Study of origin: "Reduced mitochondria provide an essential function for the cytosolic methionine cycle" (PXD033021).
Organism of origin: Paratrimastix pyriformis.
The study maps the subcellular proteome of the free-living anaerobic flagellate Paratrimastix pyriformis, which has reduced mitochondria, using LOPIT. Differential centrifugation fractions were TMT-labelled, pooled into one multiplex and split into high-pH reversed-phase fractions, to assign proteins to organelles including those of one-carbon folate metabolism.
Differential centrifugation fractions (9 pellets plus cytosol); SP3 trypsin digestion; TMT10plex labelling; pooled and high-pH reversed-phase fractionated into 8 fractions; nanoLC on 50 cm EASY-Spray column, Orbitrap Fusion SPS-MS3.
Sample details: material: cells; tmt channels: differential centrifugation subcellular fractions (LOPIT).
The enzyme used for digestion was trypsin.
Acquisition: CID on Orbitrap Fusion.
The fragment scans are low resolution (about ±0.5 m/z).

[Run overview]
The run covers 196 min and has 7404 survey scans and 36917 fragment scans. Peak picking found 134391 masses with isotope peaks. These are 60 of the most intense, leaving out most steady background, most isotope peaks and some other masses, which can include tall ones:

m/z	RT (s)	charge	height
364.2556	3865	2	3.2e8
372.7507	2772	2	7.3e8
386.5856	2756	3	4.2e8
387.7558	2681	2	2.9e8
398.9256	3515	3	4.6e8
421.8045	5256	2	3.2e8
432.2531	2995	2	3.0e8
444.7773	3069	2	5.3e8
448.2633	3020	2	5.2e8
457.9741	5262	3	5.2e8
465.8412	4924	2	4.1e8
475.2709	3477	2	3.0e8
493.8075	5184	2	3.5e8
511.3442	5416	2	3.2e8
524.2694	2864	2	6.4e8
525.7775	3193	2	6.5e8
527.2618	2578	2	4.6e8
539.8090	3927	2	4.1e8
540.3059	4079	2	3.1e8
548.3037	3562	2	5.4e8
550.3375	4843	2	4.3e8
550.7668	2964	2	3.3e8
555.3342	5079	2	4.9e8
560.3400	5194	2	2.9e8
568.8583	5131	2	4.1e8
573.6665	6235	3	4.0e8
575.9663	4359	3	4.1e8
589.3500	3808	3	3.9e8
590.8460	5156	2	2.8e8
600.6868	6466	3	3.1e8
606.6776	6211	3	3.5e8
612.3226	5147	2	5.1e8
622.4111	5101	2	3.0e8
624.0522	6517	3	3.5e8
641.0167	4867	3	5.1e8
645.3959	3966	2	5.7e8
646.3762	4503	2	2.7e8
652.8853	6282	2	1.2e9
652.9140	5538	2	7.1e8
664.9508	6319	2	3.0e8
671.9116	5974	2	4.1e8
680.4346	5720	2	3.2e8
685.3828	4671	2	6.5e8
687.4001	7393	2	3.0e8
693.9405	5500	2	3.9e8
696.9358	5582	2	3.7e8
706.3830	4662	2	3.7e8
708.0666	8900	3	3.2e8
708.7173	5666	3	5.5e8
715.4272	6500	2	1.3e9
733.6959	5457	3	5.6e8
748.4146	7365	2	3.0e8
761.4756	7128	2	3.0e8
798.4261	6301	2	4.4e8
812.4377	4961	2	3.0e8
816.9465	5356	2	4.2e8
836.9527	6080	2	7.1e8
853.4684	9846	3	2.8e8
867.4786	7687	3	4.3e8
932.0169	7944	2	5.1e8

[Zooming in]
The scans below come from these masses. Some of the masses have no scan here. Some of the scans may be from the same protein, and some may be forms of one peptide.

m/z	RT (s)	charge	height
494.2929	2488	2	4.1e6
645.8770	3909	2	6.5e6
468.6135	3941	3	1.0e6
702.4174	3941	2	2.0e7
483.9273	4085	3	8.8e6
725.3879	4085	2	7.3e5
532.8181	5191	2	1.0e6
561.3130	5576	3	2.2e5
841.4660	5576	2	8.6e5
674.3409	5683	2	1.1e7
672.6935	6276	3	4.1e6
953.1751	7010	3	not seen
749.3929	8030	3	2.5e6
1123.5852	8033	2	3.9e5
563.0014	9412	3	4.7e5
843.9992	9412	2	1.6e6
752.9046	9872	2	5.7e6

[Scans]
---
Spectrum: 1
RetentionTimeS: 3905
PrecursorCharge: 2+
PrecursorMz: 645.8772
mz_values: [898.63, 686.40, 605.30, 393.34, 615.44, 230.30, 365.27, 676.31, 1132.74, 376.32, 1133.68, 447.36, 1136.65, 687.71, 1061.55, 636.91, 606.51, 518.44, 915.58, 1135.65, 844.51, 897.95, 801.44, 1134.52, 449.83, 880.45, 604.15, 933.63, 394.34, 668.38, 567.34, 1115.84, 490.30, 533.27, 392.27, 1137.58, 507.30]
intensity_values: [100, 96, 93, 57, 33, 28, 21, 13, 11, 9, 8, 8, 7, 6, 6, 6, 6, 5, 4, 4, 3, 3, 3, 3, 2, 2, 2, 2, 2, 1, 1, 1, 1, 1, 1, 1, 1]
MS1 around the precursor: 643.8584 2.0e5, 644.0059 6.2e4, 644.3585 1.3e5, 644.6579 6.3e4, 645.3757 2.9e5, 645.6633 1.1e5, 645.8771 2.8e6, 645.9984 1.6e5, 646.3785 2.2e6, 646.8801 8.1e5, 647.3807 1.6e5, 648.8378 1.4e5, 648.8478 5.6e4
Potential peptides:
  [+229.1629]-YPDAPAAK[+229.1629] (prob. 0.99)
Protein: Integral membrane protein (PAPYR_4667, A0ABQ8ULN5)
Explained peaks:
365.27  a1+
376.32  y1+
393.34  b1+
394.34  b1+ isotope
447.36  y2+
449.83  y7++
490.30  b2+
518.44  y3+
605.30  b3+
615.44  y4+
636.91  p-H2O++
676.31  b4+
686.40  y5+
801.44  y6+
844.51  b6+
898.63  y7+
915.58  b7+

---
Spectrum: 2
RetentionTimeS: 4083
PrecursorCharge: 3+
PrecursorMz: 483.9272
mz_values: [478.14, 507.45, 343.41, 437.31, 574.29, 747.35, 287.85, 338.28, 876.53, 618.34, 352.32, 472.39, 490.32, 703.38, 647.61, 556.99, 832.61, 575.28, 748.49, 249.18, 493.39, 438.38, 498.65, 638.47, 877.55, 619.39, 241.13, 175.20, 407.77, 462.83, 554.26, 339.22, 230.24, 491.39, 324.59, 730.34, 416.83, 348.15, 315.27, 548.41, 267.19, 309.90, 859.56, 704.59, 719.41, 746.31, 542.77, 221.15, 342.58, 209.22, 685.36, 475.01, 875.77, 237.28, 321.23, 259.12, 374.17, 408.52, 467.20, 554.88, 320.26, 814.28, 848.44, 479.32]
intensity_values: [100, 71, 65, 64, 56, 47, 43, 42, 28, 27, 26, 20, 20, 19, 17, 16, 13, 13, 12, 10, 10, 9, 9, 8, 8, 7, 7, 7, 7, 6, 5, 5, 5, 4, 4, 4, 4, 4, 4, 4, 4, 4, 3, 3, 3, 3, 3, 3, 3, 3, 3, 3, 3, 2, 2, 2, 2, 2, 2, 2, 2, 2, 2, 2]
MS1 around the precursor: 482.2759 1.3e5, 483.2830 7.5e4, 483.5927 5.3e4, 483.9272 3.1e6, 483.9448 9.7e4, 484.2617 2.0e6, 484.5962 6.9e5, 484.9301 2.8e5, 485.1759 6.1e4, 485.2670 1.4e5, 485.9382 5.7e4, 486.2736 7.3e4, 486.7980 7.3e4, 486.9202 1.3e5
Potential peptides:
  [+229.1629]-IFQEEHVYR (prob. 0.99)
Protein: Glucose-6-phosphate 1-dehydrogenase (PAPYR_3263, A0ABQ8UN60)
Explained peaks:
175.20  y1+
287.85  y4++
320.26  y2-H2O+
338.28  y2+
343.41  b1+
352.32  y5++
416.83  y6++
437.31  y3+
438.38  y3+ isotope
472.39  b2-H2O+ or y7-NH3++
478.14  p-H2O+++
490.32  b2+
491.39  b2+ isotope
498.65  b6-H2O++ or b6-NH3++
507.45  b6++
554.26  y8++
556.99  b7++
574.29  y4+
575.28  y4+ isotope
618.34  b3+
619.39  b3+ isotope
638.47  b8++
703.38  y5+
747.35  b4+
748.49  b4+ isotope
832.61  y6+
876.53  b5+
877.55  b5+ isotope

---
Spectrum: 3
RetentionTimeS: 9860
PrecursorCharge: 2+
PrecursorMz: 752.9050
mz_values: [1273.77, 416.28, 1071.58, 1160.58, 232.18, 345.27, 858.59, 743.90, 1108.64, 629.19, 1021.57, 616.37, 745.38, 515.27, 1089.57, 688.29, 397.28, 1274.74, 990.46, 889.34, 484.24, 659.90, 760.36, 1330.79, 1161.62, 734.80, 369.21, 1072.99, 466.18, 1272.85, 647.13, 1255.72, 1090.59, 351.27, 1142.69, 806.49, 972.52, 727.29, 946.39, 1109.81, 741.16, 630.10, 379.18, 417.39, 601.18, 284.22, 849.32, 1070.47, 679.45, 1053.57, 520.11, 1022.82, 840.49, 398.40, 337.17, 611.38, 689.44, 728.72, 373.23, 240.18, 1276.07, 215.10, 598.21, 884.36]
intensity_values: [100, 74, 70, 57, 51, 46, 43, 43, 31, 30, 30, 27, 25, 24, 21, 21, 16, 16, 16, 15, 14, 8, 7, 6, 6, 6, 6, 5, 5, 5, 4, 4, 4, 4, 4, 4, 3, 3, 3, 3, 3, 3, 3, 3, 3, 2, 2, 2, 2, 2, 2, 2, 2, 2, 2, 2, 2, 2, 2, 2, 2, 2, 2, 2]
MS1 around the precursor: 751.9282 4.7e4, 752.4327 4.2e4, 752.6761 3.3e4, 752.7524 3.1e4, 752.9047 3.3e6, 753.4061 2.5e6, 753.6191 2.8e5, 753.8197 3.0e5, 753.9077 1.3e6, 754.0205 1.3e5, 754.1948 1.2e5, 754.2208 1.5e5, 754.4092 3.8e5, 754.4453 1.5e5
Potential peptides:
  [+42.0106]-SGPISYLETVAIGR (prob. 0.99)
Protein: Synaptobrevin (PAPYR_9083, A0ABQ8U978)
Explained peaks:
215.10  y2-NH3+
232.18  y2+
284.22  b3+
345.27  y3+
369.21  a4+
379.18  b4-H2O+
397.28  b4+
416.28  y4+
417.39  y4+ isotope
466.18  b5-H2O+
484.24  b5+
515.27  y5+
616.37  y6+
659.90  y12++
679.45  y13-H2O++
688.29  y13++
743.90  p-H2O++
745.38  y7+
760.36  b7+
840.49  y8-H2O+
858.59  y8+
889.34  b8+
972.52  b9-H2O+
990.46  b9+
1021.57  y9+
1071.58  b10-H2O+
1089.57  b10+
1108.64  y10+
1109.81  y10+ isotope
1142.69  b11-H2O+
1160.58  b11+
1161.62  b11+ isotope
1255.72  b12-H2O+
1273.77  b12+
1274.74  b12+ isotope
1330.79  b13+

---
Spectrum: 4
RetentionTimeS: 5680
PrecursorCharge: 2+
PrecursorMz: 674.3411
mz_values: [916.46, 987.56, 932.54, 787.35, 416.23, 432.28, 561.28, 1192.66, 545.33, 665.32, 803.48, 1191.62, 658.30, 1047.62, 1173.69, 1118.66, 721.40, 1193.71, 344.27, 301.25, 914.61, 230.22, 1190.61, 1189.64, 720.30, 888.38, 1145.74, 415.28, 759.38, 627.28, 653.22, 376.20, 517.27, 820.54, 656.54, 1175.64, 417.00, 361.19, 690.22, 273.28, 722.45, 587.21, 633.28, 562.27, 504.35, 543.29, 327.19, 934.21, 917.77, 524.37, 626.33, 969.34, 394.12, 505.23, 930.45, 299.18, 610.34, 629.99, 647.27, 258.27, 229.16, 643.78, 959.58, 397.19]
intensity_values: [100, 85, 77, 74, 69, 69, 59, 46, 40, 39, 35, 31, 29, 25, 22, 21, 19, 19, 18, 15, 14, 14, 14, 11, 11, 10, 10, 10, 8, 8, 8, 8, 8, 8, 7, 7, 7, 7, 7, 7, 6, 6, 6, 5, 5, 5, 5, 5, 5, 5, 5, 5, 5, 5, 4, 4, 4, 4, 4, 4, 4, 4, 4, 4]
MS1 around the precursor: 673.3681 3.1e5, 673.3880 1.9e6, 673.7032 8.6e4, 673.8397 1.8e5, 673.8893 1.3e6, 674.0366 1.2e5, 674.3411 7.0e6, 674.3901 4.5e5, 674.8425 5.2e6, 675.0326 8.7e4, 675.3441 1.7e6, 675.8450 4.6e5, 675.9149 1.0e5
Potential peptides:
  [+229.1629]-ADELEEAWR (prob. 0.99)
Protein: Glucose-6-phosphate 1-dehydrogenase (PAPYR_3263, A0ABQ8UN60)
Explained peaks:
273.28  a1+
301.25  b1+
344.27  y2-NH3+
361.19  y2+
415.28  y3-NH3+
416.23  b2+
432.28  y3+
517.27  a3+
524.37  y8++
543.29  y4-H2O+
545.33  b3+
561.28  y4+
562.27  y4+ isotope
658.30  b4+
665.32  p-H2O++
787.35  b5+
803.48  y6+
916.46  b6+
932.54  y7+
959.58  a7+
987.56  b7+
1047.62  y8+
1173.69  b8+

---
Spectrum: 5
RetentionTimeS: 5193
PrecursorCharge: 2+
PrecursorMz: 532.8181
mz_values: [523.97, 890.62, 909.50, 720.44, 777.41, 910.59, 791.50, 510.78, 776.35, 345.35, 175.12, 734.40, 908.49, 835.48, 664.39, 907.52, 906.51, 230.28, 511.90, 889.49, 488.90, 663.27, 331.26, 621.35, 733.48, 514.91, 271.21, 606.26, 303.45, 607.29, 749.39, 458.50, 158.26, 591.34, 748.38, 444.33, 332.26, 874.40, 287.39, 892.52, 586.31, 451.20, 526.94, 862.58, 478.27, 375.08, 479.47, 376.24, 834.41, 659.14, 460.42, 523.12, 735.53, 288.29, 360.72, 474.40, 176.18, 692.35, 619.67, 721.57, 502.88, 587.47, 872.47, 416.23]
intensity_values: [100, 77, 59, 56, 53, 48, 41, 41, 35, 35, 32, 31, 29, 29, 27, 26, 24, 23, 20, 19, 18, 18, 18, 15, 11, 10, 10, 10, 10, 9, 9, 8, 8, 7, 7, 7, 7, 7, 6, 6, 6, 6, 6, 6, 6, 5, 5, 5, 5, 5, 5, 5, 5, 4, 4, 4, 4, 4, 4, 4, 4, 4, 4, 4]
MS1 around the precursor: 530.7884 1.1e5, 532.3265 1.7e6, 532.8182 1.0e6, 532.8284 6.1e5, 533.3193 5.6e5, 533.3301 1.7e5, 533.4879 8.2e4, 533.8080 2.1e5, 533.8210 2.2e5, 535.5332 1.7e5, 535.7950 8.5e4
Potential peptides:
  [+229.1629]-TIFEAVR (prob. 0.99)
Protein: Integral membrane protein (PAPYR_4667, A0ABQ8ULN5)
Explained peaks:
175.12  y1+
331.26  b1+
345.35  y3+
444.33  b2+
474.40  y4+
523.97  p-H2O++
591.34  b3+
621.35  y5+
720.44  b4+
721.57  b4+ isotope
734.40  y6+
735.53  y6+ isotope
791.50  b5+
862.58  a6+
872.47  b6-H2O+
890.62  b6+

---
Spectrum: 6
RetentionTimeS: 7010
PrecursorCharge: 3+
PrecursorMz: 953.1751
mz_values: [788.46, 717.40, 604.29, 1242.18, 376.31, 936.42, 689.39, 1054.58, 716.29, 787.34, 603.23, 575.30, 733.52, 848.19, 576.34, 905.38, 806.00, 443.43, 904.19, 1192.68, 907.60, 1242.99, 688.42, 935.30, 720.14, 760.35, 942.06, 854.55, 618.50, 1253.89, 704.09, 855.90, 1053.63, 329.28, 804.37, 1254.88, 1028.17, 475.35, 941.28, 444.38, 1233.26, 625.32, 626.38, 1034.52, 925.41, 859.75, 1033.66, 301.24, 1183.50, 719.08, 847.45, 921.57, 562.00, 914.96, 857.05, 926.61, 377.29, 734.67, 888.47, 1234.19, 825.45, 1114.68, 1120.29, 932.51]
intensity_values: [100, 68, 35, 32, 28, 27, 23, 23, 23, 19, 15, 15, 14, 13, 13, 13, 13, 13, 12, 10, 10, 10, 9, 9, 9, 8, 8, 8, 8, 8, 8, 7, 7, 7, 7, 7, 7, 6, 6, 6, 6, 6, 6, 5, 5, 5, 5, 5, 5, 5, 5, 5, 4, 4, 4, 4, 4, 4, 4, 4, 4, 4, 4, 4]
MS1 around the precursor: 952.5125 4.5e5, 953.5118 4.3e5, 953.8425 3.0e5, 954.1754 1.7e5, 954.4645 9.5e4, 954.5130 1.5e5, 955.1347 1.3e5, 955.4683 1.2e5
Potential peptides:
  [+229.1629]-TPPTEVAQSINADGTLQTAEEVK[+229.1629] (prob. 0.99)
Protein: Integral membrane protein (PAPYR_4667, A0ABQ8ULN5)
Explained peaks:
376.31  y1+
377.29  y1+ isotope
475.35  y2+
604.29  y3+
716.29  y4-NH3+
720.14  b12++
733.52  y4+
734.67  y4+ isotope
787.34  y5-NH3+
804.37  y5+
806.00  b14++
847.45  b15-H2O++
854.55  b6+
888.47  y6-NH3+
904.19  b16-H2O++
905.38  y6+
907.60  b7-H2O+
925.41  b7+
1033.66  y7+
1053.63  b8+

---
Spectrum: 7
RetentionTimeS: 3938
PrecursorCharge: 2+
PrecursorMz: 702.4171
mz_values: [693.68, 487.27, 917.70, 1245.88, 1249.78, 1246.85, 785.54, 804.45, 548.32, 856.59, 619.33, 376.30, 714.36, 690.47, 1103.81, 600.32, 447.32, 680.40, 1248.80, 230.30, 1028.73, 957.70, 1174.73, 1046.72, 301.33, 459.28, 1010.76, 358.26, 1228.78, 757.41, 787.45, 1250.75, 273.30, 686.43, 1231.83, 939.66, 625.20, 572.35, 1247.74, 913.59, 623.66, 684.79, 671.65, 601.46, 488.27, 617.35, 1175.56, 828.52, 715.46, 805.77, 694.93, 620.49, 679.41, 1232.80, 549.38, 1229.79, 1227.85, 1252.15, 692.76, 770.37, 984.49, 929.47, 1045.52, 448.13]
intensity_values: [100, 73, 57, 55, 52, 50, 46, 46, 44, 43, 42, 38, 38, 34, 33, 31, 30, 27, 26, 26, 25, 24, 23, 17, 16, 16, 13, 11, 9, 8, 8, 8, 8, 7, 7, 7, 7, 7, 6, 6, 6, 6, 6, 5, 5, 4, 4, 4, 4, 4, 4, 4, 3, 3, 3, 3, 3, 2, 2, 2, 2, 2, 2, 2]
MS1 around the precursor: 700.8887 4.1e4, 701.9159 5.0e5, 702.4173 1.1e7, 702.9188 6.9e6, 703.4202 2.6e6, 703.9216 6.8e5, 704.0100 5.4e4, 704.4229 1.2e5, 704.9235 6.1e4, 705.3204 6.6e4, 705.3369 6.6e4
Potential peptides:
  [+229.1629]-AGELNAATAK[+229.1629] (prob. 0.99)
Protein: Synaptobrevin (PAPYR_9083, A0ABQ8U978)
Explained peaks:
273.30  a1+
301.33  b1+
358.26  b2+
376.30  y1+
447.32  y2+
448.13  y2+ isotope
459.28  a3+
487.27  b3+
488.27  b3+ isotope
548.32  y3+
549.38  y3+ isotope
572.35  a4+
600.32  b4+
619.33  y4+
620.49  y4+ isotope
686.43  a5+
690.47  y5+
693.68  p-H2O++
714.36  b5+
715.46  b5+ isotope
757.41  a6+
785.54  b6+
787.45  y6-NH3+
804.45  y6+
828.52  a7+
856.59  b7+
917.70  y7+
929.47  a8+
939.66  b8-H2O+
957.70  b8+
1010.76  b9-H2O+
1028.73  b9+ or y8-H2O+
1046.72  y8+
1103.81  y9+

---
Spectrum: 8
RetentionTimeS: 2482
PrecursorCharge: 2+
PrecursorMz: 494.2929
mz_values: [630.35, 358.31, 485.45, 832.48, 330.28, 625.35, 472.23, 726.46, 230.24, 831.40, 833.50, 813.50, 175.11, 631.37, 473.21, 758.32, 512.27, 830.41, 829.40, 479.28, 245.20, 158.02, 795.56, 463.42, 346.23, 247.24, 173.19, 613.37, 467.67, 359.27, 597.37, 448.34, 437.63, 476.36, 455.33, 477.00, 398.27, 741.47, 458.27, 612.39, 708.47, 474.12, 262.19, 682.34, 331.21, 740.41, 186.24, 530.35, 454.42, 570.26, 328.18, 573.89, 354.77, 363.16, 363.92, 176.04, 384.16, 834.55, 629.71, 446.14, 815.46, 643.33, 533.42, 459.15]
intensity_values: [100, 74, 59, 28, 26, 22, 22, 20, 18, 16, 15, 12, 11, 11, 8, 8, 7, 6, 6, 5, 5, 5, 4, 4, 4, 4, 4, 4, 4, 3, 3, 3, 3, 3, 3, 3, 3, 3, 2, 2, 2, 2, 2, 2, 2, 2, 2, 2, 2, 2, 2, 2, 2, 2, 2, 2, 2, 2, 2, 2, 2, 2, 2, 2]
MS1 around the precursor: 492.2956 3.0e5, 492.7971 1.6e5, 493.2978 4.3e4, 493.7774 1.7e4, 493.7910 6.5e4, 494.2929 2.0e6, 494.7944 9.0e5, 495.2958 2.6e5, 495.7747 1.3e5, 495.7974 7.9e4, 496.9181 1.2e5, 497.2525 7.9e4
Potential peptides:
  [+229.1629]-QPGLTSR (prob. 0.99)
Protein: Glucose-6-phosphate 1-dehydrogenase (PAPYR_3263, A0ABQ8UN60)
Explained peaks:
158.02  y1-NH3+
175.11  y1+
245.20  y2-NH3+
262.19  y2+
330.28  a1+
346.23  y3-NH3+
358.31  b1+
359.27  b1+ isotope
363.16  y3+
455.33  b2+
458.27  y4-H2O+
476.36  y4+
485.45  p-H2O++
512.27  b3+
597.37  a4+
612.39  y6-H2O+
613.37  y6-NH3+
625.35  b4+
630.35  y6+
631.37  y6+ isotope
708.47  b5-H2O+
726.46  b5+
813.50  b6+

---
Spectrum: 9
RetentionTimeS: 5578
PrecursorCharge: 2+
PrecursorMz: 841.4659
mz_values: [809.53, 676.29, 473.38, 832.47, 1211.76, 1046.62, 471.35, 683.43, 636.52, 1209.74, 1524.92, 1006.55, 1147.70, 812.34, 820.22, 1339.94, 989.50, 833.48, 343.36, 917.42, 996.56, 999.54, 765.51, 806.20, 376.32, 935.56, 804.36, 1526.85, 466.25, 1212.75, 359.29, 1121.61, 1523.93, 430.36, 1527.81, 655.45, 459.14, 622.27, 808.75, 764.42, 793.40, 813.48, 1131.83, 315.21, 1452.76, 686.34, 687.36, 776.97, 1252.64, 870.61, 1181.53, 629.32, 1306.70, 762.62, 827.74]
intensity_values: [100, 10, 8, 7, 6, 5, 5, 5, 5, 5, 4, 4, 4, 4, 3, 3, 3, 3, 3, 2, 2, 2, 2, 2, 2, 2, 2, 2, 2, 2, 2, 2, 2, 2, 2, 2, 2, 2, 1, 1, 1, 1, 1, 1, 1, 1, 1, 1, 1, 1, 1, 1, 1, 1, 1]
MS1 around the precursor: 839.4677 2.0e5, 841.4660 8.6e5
Potential peptides:
  [+229.1629]-IQPDEAIYM[+15.9949]K[+229.1629] (prob. 0.90)
Protein: Glucose-6-phosphate 1-dehydrogenase (PAPYR_3263, A0ABQ8UN60)
Explained peaks:
343.36  b1+
376.32  y1+
471.35  b2+
683.43  b4+
812.34  b5+
813.48  b5+ isotope
832.47  p-H2O++
996.56  b7+
999.54  y6+
1211.76  y8+
1212.75  y8+ isotope
1306.70  b9+

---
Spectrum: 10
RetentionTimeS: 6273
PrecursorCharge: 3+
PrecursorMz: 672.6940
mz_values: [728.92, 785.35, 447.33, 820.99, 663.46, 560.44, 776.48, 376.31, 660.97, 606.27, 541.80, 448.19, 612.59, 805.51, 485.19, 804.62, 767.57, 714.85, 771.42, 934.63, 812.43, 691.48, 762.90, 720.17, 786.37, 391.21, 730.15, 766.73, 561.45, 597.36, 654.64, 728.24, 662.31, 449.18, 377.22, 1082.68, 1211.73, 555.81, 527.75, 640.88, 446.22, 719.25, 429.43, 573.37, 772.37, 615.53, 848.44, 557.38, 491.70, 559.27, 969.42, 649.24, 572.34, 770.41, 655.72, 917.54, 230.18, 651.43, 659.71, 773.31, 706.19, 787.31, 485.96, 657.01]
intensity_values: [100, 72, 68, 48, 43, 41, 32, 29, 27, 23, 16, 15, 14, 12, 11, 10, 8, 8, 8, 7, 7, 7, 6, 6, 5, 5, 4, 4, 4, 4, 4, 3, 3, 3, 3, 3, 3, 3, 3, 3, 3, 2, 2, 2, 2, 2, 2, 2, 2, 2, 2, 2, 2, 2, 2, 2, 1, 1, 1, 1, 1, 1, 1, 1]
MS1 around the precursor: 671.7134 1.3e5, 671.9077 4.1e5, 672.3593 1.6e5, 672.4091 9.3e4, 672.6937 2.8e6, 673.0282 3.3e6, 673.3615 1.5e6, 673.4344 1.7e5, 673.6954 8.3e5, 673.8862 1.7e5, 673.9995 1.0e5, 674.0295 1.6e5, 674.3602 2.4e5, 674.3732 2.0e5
Potential peptides:
  [+229.1629]-HVMEENIENMLAK[+229.1629] (prob. 0.99)
Protein: Synaptobrevin (PAPYR_9083, A0ABQ8U978)
Explained peaks:
376.31  y1+
377.22  y1+ isotope
429.43  y2-H2O+
447.33  y2+
448.19  y2+ isotope
485.19  b6++
541.80  b7++
560.44  y3+
561.45  y3+ isotope
597.36  b3+
606.27  b8++
663.46  b9++
691.48  y4+
728.92  b10++
785.35  b11++
805.51  y5+
820.99  b12++
934.63  y6+
1082.68  b7+
1211.73  b8+

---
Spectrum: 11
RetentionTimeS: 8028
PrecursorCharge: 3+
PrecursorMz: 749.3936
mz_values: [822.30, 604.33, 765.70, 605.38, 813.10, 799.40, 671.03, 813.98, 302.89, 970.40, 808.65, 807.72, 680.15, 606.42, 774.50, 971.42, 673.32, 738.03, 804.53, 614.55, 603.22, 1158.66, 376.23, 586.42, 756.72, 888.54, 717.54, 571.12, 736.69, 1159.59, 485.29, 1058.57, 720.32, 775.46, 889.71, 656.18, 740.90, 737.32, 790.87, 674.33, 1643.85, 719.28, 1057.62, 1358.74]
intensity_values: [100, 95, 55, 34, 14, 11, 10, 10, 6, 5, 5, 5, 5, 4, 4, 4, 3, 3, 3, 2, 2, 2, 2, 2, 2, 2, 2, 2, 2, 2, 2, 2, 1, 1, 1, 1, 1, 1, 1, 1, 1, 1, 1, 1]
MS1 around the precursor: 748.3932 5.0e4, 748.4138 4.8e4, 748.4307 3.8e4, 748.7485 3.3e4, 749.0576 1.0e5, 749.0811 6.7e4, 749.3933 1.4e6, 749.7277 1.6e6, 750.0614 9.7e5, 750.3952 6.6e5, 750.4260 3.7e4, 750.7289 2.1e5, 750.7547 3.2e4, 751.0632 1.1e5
Potential peptides:
  [+229.1629]-MMLDSYSTSLNGIPMK[+229.1629] (prob. 0.99)
Protein: Integral membrane protein (PAPYR_4667, A0ABQ8ULN5)
Explained peaks:
302.89  y3++
604.33  y3+
614.55  b9-H2O++
671.03  b10-H2O++
680.15  b10++
765.70  b12++
774.50  y5+
775.46  y5+ isotope
813.10  b13-H2O++ or y13-NH3++
822.30  b13++
970.40  b6+
971.42  b6+ isotope
1158.66  b8+
1159.59  b8+ isotope
1358.74  b10+

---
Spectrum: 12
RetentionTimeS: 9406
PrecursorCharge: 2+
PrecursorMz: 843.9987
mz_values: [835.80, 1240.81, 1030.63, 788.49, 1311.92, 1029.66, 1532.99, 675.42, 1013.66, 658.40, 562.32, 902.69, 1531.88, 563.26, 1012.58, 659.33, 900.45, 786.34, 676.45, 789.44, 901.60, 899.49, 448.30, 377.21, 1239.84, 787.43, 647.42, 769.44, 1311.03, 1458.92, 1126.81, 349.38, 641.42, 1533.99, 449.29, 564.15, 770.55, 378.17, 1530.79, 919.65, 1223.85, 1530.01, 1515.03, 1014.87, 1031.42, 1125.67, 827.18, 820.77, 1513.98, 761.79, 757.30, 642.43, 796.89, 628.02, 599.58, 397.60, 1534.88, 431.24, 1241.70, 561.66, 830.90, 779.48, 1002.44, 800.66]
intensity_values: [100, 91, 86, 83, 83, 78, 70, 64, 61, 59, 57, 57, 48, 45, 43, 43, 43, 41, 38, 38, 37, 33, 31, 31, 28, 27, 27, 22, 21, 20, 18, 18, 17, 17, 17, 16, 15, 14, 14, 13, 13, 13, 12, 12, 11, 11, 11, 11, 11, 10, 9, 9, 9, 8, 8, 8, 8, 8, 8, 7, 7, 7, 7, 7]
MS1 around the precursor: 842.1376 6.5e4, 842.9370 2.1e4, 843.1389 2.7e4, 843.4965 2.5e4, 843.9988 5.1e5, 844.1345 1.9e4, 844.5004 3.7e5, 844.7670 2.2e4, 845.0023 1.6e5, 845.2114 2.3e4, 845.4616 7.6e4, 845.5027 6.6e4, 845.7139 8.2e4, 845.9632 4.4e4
Potential peptides:
  [+229.1629]-FANILLQPLWSR (prob. 0.99)
Protein: Glucose-6-phosphate 1-dehydrogenase (PAPYR_3263, A0ABQ8UN60)
Explained peaks:
349.38  a1+
377.21  b1+
448.30  b2+ or y3+
562.32  b3+
641.42  y5-NH3+
642.43  y5-NH3+ isotope
647.42  a4+
658.40  y5+
675.42  b4+
769.44  y6-NH3+
786.34  y6+
788.49  b5+
789.44  b5+ isotope
899.49  y7+
1012.58  y8+
1029.66  b7+
1125.67  y9+
1126.81  b8+
1239.84  y10+ or b9+

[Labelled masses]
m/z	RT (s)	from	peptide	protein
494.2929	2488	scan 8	[+229.1629]-QPGLTSR	Glucose-6-phosphate 1-dehydrogenase (A0ABQ8UN60)
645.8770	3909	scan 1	[+229.1629]-YPDAPAAK[+229.1629]	Integral membrane protein (A0ABQ8ULN5)
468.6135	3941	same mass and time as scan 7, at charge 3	[+229.1629]-AGELNAATAK[+229.1629]	Synaptobrevin (A0ABQ8U978)
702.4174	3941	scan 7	[+229.1629]-AGELNAATAK[+229.1629]	Synaptobrevin (A0ABQ8U978)
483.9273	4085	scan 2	[+229.1629]-IFQEEHVYR	Glucose-6-phosphate 1-dehydrogenase (A0ABQ8UN60)
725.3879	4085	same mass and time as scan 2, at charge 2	[+229.1629]-IFQEEHVYR	Glucose-6-phosphate 1-dehydrogenase (A0ABQ8UN60)
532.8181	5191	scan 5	[+229.1629]-TIFEAVR	Integral membrane protein (A0ABQ8ULN5)
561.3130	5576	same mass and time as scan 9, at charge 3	[+229.1629]-IQPDEAIYM[+15.9949]K[+229.1629]	Glucose-6-phosphate 1-dehydrogenase (A0ABQ8UN60)
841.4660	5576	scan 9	[+229.1629]-IQPDEAIYM[+15.9949]K[+229.1629]	Glucose-6-phosphate 1-dehydrogenase (A0ABQ8UN60)
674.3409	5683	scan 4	[+229.1629]-ADELEEAWR	Glucose-6-phosphate 1-dehydrogenase (A0ABQ8UN60)
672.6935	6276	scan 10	[+229.1629]-HVMEENIENMLAK[+229.1629]	Synaptobrevin (A0ABQ8U978)
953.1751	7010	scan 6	[+229.1629]-TPPTEVAQSINADGTLQTAEEVK[+229.1629]	Integral membrane protein (A0ABQ8ULN5)
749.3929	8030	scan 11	[+229.1629]-MMLDSYSTSLNGIPMK[+229.1629]	Integral membrane protein (A0ABQ8ULN5)
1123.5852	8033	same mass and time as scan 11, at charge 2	[+229.1629]-MMLDSYSTSLNGIPMK[+229.1629]	Integral membrane protein (A0ABQ8ULN5)
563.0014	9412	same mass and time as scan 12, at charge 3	[+229.1629]-FANILLQPLWSR	Glucose-6-phosphate 1-dehydrogenase (A0ABQ8UN60)
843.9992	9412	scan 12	[+229.1629]-FANILLQPLWSR	Glucose-6-phosphate 1-dehydrogenase (A0ABQ8UN60)
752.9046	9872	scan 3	[+42.0106]-SGPISYLETVAIGR	Synaptobrevin (A0ABQ8U978)

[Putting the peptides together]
- Scans 1, 5, 6 and 11: 4 peptides of Integral membrane protein (PAPYR_4667, A0ABQ8ULN5). These scans cover residues 6-21, 52-74, 296-302 and 357-364 of its 391 residues.
- Scans 2, 4, 8, 9 and 12: 5 peptides of Glucose-6-phosphate 1-dehydrogenase (PAPYR_3263, A0ABQ8UN60). These scans cover residues 747-755, 773-784, 952-961, 966-972 and 1013-1021 of its 1077 residues.
- Scans 3, 7 and 10: 3 peptides of Synaptobrevin (PAPYR_9083, A0ABQ8U978). These scans cover residues 2-15, 108-120 and 131-140 of its 187 residues.